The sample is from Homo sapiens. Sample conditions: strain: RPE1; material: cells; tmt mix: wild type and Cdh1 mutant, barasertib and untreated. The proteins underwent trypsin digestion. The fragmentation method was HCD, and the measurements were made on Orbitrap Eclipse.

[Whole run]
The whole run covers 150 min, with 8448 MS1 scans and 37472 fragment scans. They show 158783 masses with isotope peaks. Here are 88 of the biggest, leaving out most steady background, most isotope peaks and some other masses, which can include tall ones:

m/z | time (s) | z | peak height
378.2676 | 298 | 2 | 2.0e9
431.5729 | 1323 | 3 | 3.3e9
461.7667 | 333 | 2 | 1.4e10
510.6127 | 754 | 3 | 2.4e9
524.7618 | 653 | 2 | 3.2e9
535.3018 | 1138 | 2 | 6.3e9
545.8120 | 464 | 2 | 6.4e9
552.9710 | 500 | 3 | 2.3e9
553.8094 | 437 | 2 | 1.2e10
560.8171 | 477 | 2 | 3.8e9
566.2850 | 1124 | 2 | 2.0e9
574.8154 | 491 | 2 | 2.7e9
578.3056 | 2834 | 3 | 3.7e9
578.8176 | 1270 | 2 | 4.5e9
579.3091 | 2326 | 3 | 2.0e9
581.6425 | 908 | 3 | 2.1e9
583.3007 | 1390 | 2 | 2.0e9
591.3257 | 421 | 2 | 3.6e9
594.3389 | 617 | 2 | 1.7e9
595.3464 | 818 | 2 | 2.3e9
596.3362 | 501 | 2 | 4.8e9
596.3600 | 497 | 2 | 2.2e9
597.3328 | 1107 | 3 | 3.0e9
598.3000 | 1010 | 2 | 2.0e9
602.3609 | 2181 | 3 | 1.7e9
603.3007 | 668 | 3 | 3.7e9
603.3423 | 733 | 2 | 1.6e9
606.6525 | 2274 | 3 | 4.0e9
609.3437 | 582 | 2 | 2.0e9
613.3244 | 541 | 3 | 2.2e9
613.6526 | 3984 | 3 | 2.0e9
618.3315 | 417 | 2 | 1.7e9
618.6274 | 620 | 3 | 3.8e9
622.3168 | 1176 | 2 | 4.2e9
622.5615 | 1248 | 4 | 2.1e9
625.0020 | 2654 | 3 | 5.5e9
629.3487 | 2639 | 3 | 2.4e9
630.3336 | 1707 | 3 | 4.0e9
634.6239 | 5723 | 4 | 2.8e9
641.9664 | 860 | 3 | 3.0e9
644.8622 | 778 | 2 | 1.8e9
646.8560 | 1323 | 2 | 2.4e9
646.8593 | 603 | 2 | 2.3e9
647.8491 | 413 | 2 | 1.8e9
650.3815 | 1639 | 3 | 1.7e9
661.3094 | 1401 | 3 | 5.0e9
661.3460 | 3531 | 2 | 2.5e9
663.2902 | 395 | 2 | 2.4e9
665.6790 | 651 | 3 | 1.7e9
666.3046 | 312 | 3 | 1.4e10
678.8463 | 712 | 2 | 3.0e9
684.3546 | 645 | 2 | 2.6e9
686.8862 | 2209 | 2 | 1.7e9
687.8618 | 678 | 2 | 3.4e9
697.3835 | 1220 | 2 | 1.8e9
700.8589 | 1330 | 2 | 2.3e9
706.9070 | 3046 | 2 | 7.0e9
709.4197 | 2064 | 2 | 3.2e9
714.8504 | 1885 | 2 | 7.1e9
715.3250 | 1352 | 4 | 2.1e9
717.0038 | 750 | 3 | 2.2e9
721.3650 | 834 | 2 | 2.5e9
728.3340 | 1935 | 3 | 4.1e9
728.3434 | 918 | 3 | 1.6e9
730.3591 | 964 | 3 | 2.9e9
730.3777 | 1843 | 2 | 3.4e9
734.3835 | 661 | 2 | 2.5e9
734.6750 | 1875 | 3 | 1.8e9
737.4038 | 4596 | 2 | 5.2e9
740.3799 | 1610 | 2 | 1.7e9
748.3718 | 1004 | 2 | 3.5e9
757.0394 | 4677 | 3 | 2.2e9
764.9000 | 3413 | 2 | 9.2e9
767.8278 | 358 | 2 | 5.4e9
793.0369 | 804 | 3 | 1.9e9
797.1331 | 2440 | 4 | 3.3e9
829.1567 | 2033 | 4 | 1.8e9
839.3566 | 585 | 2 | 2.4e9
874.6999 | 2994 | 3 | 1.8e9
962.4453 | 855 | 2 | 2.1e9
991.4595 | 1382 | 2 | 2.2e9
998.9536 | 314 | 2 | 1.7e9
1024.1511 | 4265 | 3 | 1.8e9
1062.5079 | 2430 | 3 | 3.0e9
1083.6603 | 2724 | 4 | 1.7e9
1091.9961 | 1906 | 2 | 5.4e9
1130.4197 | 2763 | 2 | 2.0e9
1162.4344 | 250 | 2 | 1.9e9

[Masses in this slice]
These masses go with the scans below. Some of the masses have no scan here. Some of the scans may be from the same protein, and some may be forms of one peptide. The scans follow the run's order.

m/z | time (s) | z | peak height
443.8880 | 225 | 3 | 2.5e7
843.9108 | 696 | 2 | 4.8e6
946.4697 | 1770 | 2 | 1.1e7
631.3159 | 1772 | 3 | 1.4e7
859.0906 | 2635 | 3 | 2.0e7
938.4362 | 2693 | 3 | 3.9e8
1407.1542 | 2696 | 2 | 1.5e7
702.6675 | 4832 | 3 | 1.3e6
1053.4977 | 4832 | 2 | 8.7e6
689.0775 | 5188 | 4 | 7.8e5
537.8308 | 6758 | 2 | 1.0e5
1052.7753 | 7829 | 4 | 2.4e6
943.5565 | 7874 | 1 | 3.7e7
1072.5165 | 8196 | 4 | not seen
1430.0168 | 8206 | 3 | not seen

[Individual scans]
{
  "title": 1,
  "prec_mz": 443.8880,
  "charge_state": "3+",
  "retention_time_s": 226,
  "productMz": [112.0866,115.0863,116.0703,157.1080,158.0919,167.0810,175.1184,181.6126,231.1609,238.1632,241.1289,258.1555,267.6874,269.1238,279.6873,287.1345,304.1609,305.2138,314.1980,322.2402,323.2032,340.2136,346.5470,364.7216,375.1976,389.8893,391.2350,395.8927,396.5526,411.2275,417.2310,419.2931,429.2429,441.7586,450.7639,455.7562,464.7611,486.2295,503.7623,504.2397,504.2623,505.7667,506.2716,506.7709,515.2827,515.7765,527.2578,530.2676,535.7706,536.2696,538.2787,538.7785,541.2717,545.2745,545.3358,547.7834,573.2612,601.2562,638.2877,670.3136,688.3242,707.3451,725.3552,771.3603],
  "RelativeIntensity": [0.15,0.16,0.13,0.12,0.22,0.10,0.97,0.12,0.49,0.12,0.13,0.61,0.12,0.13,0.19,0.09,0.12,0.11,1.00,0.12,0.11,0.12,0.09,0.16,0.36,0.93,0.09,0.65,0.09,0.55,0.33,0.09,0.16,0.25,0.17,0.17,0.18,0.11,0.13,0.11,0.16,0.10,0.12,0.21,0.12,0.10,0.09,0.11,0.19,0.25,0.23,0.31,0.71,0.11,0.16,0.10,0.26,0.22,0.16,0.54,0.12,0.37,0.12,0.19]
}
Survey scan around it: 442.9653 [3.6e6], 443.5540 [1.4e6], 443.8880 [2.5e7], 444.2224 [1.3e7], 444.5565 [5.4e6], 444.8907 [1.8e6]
Top candidate: [TMTpro]-RTPS[Phospho]EAER [70%]; alternatively [TMTpro]-RT[Phospho]PSEAER [30%]
The peaks do not settle the modification site.
From: Numb-like protein (NUMBL, Q9Y6R0)
What each peak is (best match): 112.09 imm R-NH3, 157.11 y1-H2O, 158.09 y1-NH3, 175.12 y1, 231.16 b1++, 287.13 y2-NH3, 304.16 y2, 305.21 intact tag, 364.72 b4-H3PO4++, 375.20 y3, 411.23 precursor-H3PO4+++, 429.24 b5-H3PO4++, 464.76 b6-H3PO4++, 486.23 y4-H2O, 504.24 y4, 545.34 b2-NH3, 573.26 y5-H3PO4, 670.31 y6-H3PO4, 771.36 y7-H3PO4

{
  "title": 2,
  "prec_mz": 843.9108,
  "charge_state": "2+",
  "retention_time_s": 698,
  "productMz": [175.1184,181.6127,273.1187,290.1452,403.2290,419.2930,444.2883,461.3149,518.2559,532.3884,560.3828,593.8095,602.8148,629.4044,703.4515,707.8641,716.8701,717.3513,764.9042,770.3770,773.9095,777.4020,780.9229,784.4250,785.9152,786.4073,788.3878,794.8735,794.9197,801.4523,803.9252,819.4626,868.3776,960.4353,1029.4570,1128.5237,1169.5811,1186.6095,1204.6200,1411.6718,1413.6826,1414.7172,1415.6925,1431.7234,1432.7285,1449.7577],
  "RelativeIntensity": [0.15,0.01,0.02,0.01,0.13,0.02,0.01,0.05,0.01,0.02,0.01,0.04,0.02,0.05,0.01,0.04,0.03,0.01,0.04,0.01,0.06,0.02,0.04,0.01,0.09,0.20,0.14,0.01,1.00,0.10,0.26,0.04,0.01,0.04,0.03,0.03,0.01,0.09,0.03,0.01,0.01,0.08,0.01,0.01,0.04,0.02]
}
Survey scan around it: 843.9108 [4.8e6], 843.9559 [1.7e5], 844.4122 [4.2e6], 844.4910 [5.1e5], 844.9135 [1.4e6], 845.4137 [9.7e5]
Top candidate: [TMTpro]-RVS[Phospho]GDAAQDLDR [99%]
From: Insulin receptor substrate 2 (IRS2, Q9Y4H2)
What each peak is: 175.12 y1, 273.12 y2-NH3, 290.15 y2, 403.23 y3, 461.31 b1, 518.26 y4, 532.39 a2, 560.38 b2, 593.81 b9-H3PO4++, 629.40 b3-H3PO4, 707.86 b11-H3PO4++, 717.35 y6, 770.38 y7-H2O, 788.39 y7, 794.92 precursor-H3PO4++, 801.45 b5-H3PO4, 960.44 y9, 1029.46 y10-H3PO4, 1128.52 y11-H3PO4, 1186.61 b9-H3PO4, 1414.72 b11-H3PO4

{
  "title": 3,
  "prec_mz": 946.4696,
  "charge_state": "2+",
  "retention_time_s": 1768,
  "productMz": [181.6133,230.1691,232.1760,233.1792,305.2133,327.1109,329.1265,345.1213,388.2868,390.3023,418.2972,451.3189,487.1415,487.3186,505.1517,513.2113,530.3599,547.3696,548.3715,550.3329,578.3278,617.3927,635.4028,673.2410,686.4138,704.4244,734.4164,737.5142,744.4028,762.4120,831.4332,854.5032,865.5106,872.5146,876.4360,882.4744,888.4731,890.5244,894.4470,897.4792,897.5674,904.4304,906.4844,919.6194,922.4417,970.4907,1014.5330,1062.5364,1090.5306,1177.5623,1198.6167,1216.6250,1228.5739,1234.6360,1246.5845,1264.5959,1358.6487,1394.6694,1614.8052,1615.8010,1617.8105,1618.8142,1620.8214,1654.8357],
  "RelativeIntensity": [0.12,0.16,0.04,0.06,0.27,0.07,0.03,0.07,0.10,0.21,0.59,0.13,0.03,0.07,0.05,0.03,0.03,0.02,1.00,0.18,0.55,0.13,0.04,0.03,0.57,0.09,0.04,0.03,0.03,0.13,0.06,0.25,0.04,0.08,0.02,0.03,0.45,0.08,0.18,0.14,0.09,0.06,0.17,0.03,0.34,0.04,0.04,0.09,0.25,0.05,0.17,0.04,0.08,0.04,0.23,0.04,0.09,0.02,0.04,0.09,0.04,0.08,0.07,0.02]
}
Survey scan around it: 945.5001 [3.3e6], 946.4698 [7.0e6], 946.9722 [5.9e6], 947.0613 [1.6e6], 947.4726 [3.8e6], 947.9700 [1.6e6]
Top candidate: [TMTpro]-LC[Carbamidomethyl]PSC[Carbamidomethyl]PASS[Phospho]PK[TMTpro] [95%]
From: Insulin receptor substrate 2 (IRS2, Q9Y4H2)
What each peak is: 305.21 intact tag, 327.11 internal C[Carbamidomethyl]PS-H2O, 329.13 internal C[Carbamidomethyl]PA, 345.12 internal C[Carbamidomethyl]PS, 390.30 a1, 418.30 b1, 451.32 y1, 505.15 internal C[Carbamidomethyl]PSC[Carbamidomethyl], 513.21 internal PSC[Carbamidomethyl]PA, 530.36 y2-H2O, 548.37 y2, 550.33 a2, 578.33 b2, 617.39 y3-H3PO4, 704.42 y4-H3PO4, 734.42 a4, 744.40 b4-H2O, 762.41 b4, 872.51 y6-H3PO4, 894.45 a5, 897.48 precursor-H3PO4++, 904.43 b5-H2O, 922.44 b5, 970.49 y6, 1062.54 a7, 1090.53 b7, 1177.56 b8, 1216.63 y9-H3PO4, 1246.58 b9-H3PO4

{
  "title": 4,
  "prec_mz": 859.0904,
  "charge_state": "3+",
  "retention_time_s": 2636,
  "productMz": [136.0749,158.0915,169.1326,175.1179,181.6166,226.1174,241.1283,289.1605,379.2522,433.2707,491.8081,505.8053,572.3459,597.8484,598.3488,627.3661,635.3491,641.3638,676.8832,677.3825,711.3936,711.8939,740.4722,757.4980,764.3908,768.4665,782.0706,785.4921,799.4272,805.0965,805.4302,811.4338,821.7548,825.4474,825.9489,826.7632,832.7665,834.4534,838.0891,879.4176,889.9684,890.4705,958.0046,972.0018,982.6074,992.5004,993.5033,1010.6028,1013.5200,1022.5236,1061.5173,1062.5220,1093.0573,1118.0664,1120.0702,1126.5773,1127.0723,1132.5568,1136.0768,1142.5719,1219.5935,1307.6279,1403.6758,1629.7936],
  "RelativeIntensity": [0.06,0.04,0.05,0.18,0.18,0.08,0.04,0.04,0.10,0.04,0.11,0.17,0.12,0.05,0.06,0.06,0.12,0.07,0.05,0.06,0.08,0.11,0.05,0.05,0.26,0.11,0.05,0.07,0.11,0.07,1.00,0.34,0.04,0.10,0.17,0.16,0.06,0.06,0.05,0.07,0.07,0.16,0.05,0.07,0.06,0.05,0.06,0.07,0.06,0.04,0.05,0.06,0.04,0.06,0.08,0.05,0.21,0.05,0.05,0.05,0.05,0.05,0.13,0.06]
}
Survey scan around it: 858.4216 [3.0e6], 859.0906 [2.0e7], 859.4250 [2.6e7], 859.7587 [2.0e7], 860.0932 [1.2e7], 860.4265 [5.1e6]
Top candidate: [TMTpro]-QRPVPQPSSAS[Phospho]LDEYTLM[Oxidation]R [90%]
From: Insulin receptor substrate 2 (IRS2, Q9Y4H2)
What each peak is: 136.07 imm Y, 158.09 y1-NH3, 175.12 y1, 433.27 b1, 505.81 b6++, 572.35 b2-NH3, 597.85 b8++, 598.35 b8++ isotope, 635.35 y5-CH4SO, 641.36 b9++, 676.88 b10++, 677.38 b10++ isotope, 711.39 b11-H3PO4++, 711.89 b11-H3PO4++ isotope, 757.50 a4, 764.39 y6-CH4SO, 768.47 b4-NH3, 785.49 b4, 825.45 b13-H3PO4++, 825.95 b13-H3PO4++ isotope, 879.42 y7-CH4SO, 889.97 b14-H3PO4++, 982.61 a6, 992.50 y8-CH4SO, 993.50 y8-CH4SO isotope, 1010.60 b6

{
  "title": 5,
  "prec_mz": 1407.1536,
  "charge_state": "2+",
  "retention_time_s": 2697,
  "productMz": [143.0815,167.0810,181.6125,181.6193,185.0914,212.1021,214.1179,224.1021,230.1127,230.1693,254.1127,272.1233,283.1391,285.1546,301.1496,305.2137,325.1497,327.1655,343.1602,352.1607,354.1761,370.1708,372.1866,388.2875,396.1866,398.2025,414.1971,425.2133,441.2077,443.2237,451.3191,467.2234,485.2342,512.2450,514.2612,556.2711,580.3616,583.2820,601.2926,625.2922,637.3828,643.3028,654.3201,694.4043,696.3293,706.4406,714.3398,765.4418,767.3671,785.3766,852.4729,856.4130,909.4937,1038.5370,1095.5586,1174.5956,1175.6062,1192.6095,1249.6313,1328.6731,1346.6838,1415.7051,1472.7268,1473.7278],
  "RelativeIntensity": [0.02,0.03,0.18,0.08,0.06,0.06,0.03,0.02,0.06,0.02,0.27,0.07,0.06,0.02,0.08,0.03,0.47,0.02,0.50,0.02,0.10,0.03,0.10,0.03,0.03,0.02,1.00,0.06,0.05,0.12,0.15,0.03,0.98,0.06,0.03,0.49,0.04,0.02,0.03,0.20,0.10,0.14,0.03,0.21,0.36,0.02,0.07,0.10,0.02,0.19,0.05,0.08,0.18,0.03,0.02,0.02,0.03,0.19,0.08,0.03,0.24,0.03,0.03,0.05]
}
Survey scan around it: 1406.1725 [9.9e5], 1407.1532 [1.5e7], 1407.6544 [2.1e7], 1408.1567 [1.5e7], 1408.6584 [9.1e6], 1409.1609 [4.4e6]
Top candidate: [Acetyl]-AASAAAASAAAASAASGS[Phospho]PGPGEGSAGGEK[TMTpro] [95%]
From: Transcription intermediary factor 1-beta (TRIM28, Q13263)
What each peak is: 143.08 internal AA, 167.08 b2-H2O, 185.09 b2, 212.10 internal GPG, 214.12 internal AAA, 230.11 internal ASA, 254.11 b3-H2O, 272.12 b3, 285.15 internal AAAA, 301.15 internal ASAA, 305.21 intact tag, 325.15 b4-H2O, 343.16 b4, 396.19 b5-H2O, 414.20 b5, 451.32 y1, 467.22 b6-H2O, 485.23 b6, 556.27 b7, 580.36 y2, 625.29 b8-H2O, 637.38 y3, 643.30 b8, 694.40 y4, 696.33 b9-H2O, 714.34 b9, 765.44 y5, 767.37 b10-H2O, 785.38 b10, 852.47 y6, 856.41 b11, 909.49 y7, 1038.54 y8, 1095.56 y9, 1174.60 y10-H2O, 1175.61 y10-H2O isotope, 1192.61 y10, 1249.63 y11, 1328.67 y12-H2O, 1346.68 y12, 1415.71 y13-H3PO4, 1472.73 y14-H3PO4, 1473.73 y14-H3PO4 isotope

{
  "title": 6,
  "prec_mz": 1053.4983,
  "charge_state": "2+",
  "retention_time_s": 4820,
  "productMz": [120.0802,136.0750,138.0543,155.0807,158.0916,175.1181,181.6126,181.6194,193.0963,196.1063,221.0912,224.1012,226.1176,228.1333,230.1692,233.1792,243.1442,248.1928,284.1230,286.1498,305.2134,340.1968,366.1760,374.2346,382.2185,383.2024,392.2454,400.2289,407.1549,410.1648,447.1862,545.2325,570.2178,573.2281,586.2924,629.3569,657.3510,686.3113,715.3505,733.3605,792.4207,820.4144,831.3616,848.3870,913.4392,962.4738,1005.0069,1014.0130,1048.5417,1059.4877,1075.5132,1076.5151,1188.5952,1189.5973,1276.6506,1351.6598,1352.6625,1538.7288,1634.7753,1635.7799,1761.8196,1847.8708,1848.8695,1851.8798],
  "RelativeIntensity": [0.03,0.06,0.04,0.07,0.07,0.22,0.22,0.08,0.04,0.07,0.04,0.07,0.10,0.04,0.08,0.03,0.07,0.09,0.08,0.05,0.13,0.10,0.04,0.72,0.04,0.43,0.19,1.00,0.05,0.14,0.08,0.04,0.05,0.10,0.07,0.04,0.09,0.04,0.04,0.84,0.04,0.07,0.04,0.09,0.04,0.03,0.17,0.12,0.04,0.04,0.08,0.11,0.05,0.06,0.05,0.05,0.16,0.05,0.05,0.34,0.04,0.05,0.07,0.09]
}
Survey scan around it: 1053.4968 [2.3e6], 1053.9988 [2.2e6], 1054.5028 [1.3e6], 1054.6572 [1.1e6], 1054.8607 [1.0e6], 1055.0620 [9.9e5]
Top candidate: [TMTpro]-S[Phospho]PGEYINIDFGEPGAR [99%]
From: Insulin receptor substrate 2 (IRS2, Q9Y4H2)
What each peak is: 120.08 imm F, 136.08 imm Y, 155.08 internal PG, 158.09 y1-NH3, 175.12 y1, 226.12 internal PGA, 228.13 internal IN, 284.12 internal PGE, 286.15 y3-NH3, 305.21 intact tag, 382.22 y4-H2O, 383.20 y4-NH3, 400.23 y4, 447.19 internal PGEY, 586.29 y6, 657.35 b4-H3PO4, 715.35 y7-H2O, 733.36 y7, 820.41 b5-H3PO4, 831.36 y8-NH3, 848.39 y8, 1075.51 y10, 1188.60 y11, 1189.60 y11 isotope, 1351.66 y12, 1634.78 y15

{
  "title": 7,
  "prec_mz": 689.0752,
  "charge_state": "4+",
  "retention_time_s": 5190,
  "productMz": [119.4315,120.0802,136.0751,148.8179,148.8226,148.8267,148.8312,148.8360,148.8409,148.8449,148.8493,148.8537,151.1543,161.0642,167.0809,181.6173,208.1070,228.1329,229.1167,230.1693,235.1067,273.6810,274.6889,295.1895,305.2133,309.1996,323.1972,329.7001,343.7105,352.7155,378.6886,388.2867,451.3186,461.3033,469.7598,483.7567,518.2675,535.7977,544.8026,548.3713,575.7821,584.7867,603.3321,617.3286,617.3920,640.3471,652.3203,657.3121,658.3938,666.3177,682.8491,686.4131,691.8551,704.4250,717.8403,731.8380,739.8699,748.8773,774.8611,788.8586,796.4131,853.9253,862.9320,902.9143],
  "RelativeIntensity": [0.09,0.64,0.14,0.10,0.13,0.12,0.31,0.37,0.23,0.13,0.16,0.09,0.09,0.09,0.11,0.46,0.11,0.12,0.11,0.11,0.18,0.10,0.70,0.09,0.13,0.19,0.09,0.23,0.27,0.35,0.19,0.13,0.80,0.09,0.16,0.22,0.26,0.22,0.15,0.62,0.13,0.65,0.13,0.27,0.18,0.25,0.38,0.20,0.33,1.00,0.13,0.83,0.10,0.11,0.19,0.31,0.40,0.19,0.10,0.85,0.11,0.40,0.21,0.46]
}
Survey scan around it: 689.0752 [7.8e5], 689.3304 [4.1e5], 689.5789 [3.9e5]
Top candidate: [TMTpro]-QRS[Phospho]PLSDYMNLDFSS[Phospho]PK[TMTpro] [90%]
From: Insulin receptor substrate 2 (IRS2, Q9Y4H2)
What each peak is: 120.08 imm F, 136.08 imm Y, 228.13 internal NL, 229.12 internal LD, 235.11 internal FS, 274.69 y2++, 295.19 b2++, 305.21 intact tag, 309.20 y3-H3PO4++, 329.70 b3-H3PO4++, 352.72 y4-H3PO4++, 378.69 b3++, 451.32 y1, 483.76 b5++, 518.27 b6-H2O++, 535.80 b7-H3PO4++, 548.37 y2, 575.78 b7-H2O++, 584.79 b7++, 617.33 b8-H3PO4++, 617.39 y3-H3PO4, 657.31 b8-H2O++, 658.39 b3-H3PO4, 666.32 b8++, 682.85 b9-H3PO4++, 704.43 y4-H3PO4, 731.84 b9++, 739.87 b10-H3PO4++, 788.86 b10++, 796.41 b11-H3PO4++, 853.93 b12-H3PO4++, 902.91 b12++

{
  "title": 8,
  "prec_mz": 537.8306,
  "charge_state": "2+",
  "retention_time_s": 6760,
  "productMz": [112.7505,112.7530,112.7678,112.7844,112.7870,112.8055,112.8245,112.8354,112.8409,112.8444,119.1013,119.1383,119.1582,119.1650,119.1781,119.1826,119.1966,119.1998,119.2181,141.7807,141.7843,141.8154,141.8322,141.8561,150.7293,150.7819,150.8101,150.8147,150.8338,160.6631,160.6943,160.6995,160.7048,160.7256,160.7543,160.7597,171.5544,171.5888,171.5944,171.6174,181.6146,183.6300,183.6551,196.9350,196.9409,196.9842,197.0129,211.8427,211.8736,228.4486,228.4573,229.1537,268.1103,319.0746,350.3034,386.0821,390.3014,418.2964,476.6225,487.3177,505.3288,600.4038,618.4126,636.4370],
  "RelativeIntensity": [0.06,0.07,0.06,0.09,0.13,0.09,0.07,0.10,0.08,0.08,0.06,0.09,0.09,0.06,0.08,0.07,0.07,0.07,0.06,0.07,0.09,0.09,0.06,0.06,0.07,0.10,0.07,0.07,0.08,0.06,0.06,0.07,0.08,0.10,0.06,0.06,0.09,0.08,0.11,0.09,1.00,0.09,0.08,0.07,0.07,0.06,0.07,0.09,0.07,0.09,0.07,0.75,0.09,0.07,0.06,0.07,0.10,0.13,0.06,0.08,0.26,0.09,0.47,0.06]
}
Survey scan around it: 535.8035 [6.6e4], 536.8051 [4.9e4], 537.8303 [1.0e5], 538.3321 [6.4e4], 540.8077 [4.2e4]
Top candidate: [TMTpro]-LSLPMPI [90%]
From: ER lumen protein-retaining receptor 3 (KDELR3, O43731)
What each peak is: 229.15 y2, 390.30 a1, 418.30 b1, 487.32 b2-H2O, 505.33 b2, 600.40 b3-H2O, 618.41 b3

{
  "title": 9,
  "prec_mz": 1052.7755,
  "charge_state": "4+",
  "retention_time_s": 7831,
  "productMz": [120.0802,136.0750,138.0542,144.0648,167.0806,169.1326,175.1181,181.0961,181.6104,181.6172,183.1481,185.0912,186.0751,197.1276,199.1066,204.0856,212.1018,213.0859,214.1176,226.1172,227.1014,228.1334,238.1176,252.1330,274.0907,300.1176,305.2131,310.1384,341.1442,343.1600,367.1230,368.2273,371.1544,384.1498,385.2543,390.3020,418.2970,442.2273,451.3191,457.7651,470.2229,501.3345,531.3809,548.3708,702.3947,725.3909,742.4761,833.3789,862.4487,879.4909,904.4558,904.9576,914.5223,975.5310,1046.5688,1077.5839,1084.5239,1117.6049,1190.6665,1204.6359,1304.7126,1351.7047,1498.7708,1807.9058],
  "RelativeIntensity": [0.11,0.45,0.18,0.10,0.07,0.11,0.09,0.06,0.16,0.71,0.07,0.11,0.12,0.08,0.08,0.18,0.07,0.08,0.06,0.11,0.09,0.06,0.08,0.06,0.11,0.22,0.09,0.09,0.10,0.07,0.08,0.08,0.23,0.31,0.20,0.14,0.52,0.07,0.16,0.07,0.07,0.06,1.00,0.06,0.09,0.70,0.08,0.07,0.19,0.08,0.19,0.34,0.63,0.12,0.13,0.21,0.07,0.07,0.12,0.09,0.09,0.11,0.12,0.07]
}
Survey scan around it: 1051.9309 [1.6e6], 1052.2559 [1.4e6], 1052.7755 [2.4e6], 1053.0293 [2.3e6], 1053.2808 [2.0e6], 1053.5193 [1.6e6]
Top candidate: [TMTpro]-LLPNGDYLNVS[Phospho]PSDAVTTGTPPDFFSAALHPGGEPLR picked at isotope +1 [60%]; alternatively [TMTpro]-LLPNGDYLNVSPS[Phospho]DAVTTGTPPDFFSAALHPGGEPLR picked at isotope +1 [15%]; alternatively [TMTpro]-LLPNGDYLNVSPSDAVTTGT[Phospho]PPDFFSAALHPGGEPLR picked at isotope +1 [15%]
The peaks do not settle the modification site.
From: Insulin receptor substrate 2 (IRS2, Q9Y4H2)
What each peak is (best match): 120.08 imm F, 136.08 imm Y, 167.08 internal PS-H2O, 175.12 y1, 181.10 internal TP-H2O, 185.09 internal PS, 199.11 internal TP, 212.10 internal PN, 213.09 internal PD, 214.12 internal NV, 227.10 internal EP, 228.13 internal LN, 300.12 internal PSD, 305.21 intact tag, 310.14 internal PPD, 341.14 internal PGGE, 368.23 y3-NH3, 371.15 internal PSDA, 384.15 internal PNGD, 385.25 y3, 390.30 a1, 418.30 b1, 470.22 internal PSDAV, 531.38 b2, 725.39 y7, 742.48 b4, 862.45 y8, 904.46 y17++, 904.96 y17++ isotope, 914.52 b6, 975.53 y9, 1046.57 y10, 1077.58 b7, 1117.60 y11, 1190.67 b8, 1204.64 y12, 1304.71 b9, 1351.70 y13, 1498.77 y14, 1807.91 y17

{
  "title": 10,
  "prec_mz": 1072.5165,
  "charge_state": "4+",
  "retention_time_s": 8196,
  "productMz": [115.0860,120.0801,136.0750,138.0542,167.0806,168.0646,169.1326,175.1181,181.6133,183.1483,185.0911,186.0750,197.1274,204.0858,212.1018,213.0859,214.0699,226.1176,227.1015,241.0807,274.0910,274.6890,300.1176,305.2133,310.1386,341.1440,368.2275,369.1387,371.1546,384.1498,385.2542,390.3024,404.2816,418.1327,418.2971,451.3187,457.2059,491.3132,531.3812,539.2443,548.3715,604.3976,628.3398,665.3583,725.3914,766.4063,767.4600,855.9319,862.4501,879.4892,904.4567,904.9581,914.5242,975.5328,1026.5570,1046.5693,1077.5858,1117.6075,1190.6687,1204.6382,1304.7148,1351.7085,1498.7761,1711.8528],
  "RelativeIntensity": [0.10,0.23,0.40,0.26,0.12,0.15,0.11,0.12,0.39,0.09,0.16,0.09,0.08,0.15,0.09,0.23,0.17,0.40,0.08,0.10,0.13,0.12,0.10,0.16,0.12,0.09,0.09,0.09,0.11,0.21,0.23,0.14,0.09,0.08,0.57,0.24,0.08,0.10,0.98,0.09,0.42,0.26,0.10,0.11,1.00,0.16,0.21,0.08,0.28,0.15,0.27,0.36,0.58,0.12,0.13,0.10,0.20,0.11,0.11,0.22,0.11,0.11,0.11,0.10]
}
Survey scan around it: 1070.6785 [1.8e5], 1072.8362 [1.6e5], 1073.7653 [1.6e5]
Top candidate: [TMTpro]-LLPNGDYLNVS[Phospho]PSDAVTTGT[Phospho]PPDFFSAALHPGGEPLR [40%]; alternatively [TMTpro]-LLPNGDYLNVS[Phospho]PS[Phospho]DAVTTGTPPDFFSAALHPGGEPLR [20%]; alternatively [TMTpro]-LLPNGDYLNVS[Phospho]PSDAVT[Phospho]TGTPPDFFSAALHPGGEPLR [10%]; alternatively [TMTpro]-LLPNGDYLNVS[Phospho]PSDAVTT[Phospho]GTPPDFFSAALHPGGEPLR [10%]; alternatively something else [20%]
The peaks do not settle the modification site.
From: Insulin receptor substrate 2 (IRS2, Q9Y4H2), if the peptide is right
What each peak is (best match): 120.08 imm F, 136.08 imm Y, 167.08 internal PS-H2O, 175.12 y1, 185.09 internal PS, 212.10 internal PN, 213.09 internal PD, 227.10 internal EP, 300.12 internal PSD, 305.21 intact tag, 310.14 internal PPD, 341.14 internal PGGE, 368.23 y3-NH3, 371.15 internal PSDA, 384.15 internal PNGD, 385.25 y3, 390.30 a1, 418.30 b1, 457.21 internal PPDF, 531.38 b2, 628.34 y6, 725.39 y7, 855.93 y16++, 862.45 y8, 904.46 y17++, 904.96 y17++ isotope, 914.52 b6, 975.53 y9, 1046.57 y10, 1077.59 b7, 1117.61 y11, 1190.67 b8, 1204.64 y12, 1304.71 b9, 1351.71 y13, 1498.78 y14

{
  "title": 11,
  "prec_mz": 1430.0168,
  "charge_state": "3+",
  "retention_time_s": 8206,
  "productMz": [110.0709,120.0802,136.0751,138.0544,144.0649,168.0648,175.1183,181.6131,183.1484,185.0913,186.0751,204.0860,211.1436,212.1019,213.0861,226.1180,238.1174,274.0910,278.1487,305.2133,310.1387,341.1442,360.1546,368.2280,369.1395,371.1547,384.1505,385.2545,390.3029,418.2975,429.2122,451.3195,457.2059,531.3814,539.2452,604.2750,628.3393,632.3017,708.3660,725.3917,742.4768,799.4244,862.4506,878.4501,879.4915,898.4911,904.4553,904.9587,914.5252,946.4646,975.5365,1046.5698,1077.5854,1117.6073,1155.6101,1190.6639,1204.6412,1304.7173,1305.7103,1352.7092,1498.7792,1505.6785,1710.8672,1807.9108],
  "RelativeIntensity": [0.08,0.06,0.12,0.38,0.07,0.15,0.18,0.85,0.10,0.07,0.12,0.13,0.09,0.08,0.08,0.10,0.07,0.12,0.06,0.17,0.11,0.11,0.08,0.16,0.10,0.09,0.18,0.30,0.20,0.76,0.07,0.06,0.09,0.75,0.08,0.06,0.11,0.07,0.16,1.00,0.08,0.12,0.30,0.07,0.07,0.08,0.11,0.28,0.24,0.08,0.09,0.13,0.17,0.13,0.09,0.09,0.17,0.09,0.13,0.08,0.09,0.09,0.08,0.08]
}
Top candidate: [TMTpro]-LLPNGDYLNVS[Phospho]PSDAVTTGT[Phospho]PPDFFSAALHPGGEPLR picked at isotope +1 [45%]; alternatively [TMTpro]-LLPNGDYLNVS[Phospho]PS[Phospho]DAVTTGTPPDFFSAALHPGGEPLR picked at isotope +1 [15%]; alternatively [TMTpro]-LLPNGDYLNVS[Phospho]PSDAVT[Phospho]TGTPPDFFSAALHPGGEPLR picked at isotope +1 [10%]; alternatively [TMTpro]-LLPNGDYLNVS[Phospho]PSDAVTT[Phospho]GTPPDFFSAALHPGGEPLR picked at isotope +1 [10%]; alternatively something else [20%]
The peaks do not settle the modification site.
From: Insulin receptor substrate 2 (IRS2, Q9Y4H2), if the peptide is right
What each peak is (best match): 110.07 imm H, 120.08 imm F, 136.08 imm Y, 175.12 y1, 183.15 internal LP-CO, 185.09 internal PS, 211.14 internal LP, 212.10 internal PN, 213.09 internal PD, 305.21 intact tag, 310.14 internal PPD, 341.14 internal PGGE, 360.15 internal PDF, 368.23 y3-NH3, 371.15 internal PSDA, 384.15 internal PNGD, 385.25 y3, 390.30 a1, 418.30 b1, 457.21 internal PPDF, 531.38 b2, 604.28 internal PPDFF, 628.34 y6, 708.37 y7-NH3, 725.39 y7, 742.48 b4, 862.45 y8, 904.46 y17++, 904.96 y17++ isotope, 914.53 b6, 975.54 y9, 1046.57 y10, 1077.59 b7, 1117.61 y11, 1190.66 b8, 1204.64 y12, 1304.72 b9, 1305.71 b9 isotope, 1498.78 y14, 1710.87 y16, 1807.91 y17

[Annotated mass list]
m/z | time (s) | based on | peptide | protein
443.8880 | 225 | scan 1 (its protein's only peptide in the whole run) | [TMTpro]-RTPS[Phospho]EAER (site uncertain) | NUMBL (rests on one peptide)
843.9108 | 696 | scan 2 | [TMTpro]-RVS[Phospho]GDAAQDLDR | IRS2
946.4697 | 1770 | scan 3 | [TMTpro]-LC[Carbamidomethyl]PSC[Carbamidomethyl]PASS[Phospho]PK[TMTpro] | IRS2
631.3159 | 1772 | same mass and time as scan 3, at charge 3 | [TMTpro]-LC[Carbamidomethyl]PSC[Carbamidomethyl]PASS[Phospho]PK[TMTpro] | IRS2
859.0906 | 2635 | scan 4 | [TMTpro]-QRPVPQPSSAS[Phospho]LDEYTLM[Oxidation]R | IRS2
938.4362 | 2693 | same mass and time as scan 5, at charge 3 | [Acetyl]-AASAAAASAAAASAASGS[Phospho]PGPGEGSAGGEK[TMTpro] | TRIM28
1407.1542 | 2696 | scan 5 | [Acetyl]-AASAAAASAAAASAASGS[Phospho]PGPGEGSAGGEK[TMTpro] | TRIM28
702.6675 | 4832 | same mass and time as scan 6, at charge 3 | [TMTpro]-S[Phospho]PGEYINIDFGEPGAR | IRS2
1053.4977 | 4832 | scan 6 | [TMTpro]-S[Phospho]PGEYINIDFGEPGAR | IRS2
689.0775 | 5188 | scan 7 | [TMTpro]-QRS[Phospho]PLSDYMNLDFSS[Phospho]PK[TMTpro] | IRS2
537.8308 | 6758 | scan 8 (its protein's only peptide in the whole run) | [TMTpro]-LSLPMPI | KDELR3 (rests on one peptide)
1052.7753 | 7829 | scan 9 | [TMTpro]-LLPNGDYLNVS[Phospho]PSDAVTTGTPPDFFSAALHPGGEPLR picked at isotope +1 (site uncertain) | IRS2
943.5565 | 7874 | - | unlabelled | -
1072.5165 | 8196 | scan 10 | [TMTpro]-LLPNGDYLNVS[Phospho]PSDAVTTGT[Phospho]PPDFFSAALHPGGEPLR (only a guess) | IRS2, if the peptide is right
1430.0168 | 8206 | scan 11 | [TMTpro]-LLPNGDYLNVS[Phospho]PSDAVTTGT[Phospho]PPDFFSAALHPGGEPLR picked at isotope +1 (only a guess) | IRS2, if the peptide is right

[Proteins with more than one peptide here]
- Scans 2, 3, 4, 6, 7 and 9: 6 peptides of Insulin receptor substrate 2 (IRS2, Q9Y4H2). These scans cover residues 558-569, 584-602, 612-622, 760-796, 915-930 and 971-987 of its 1338 residues. Scans 10 and 11 may belong here too.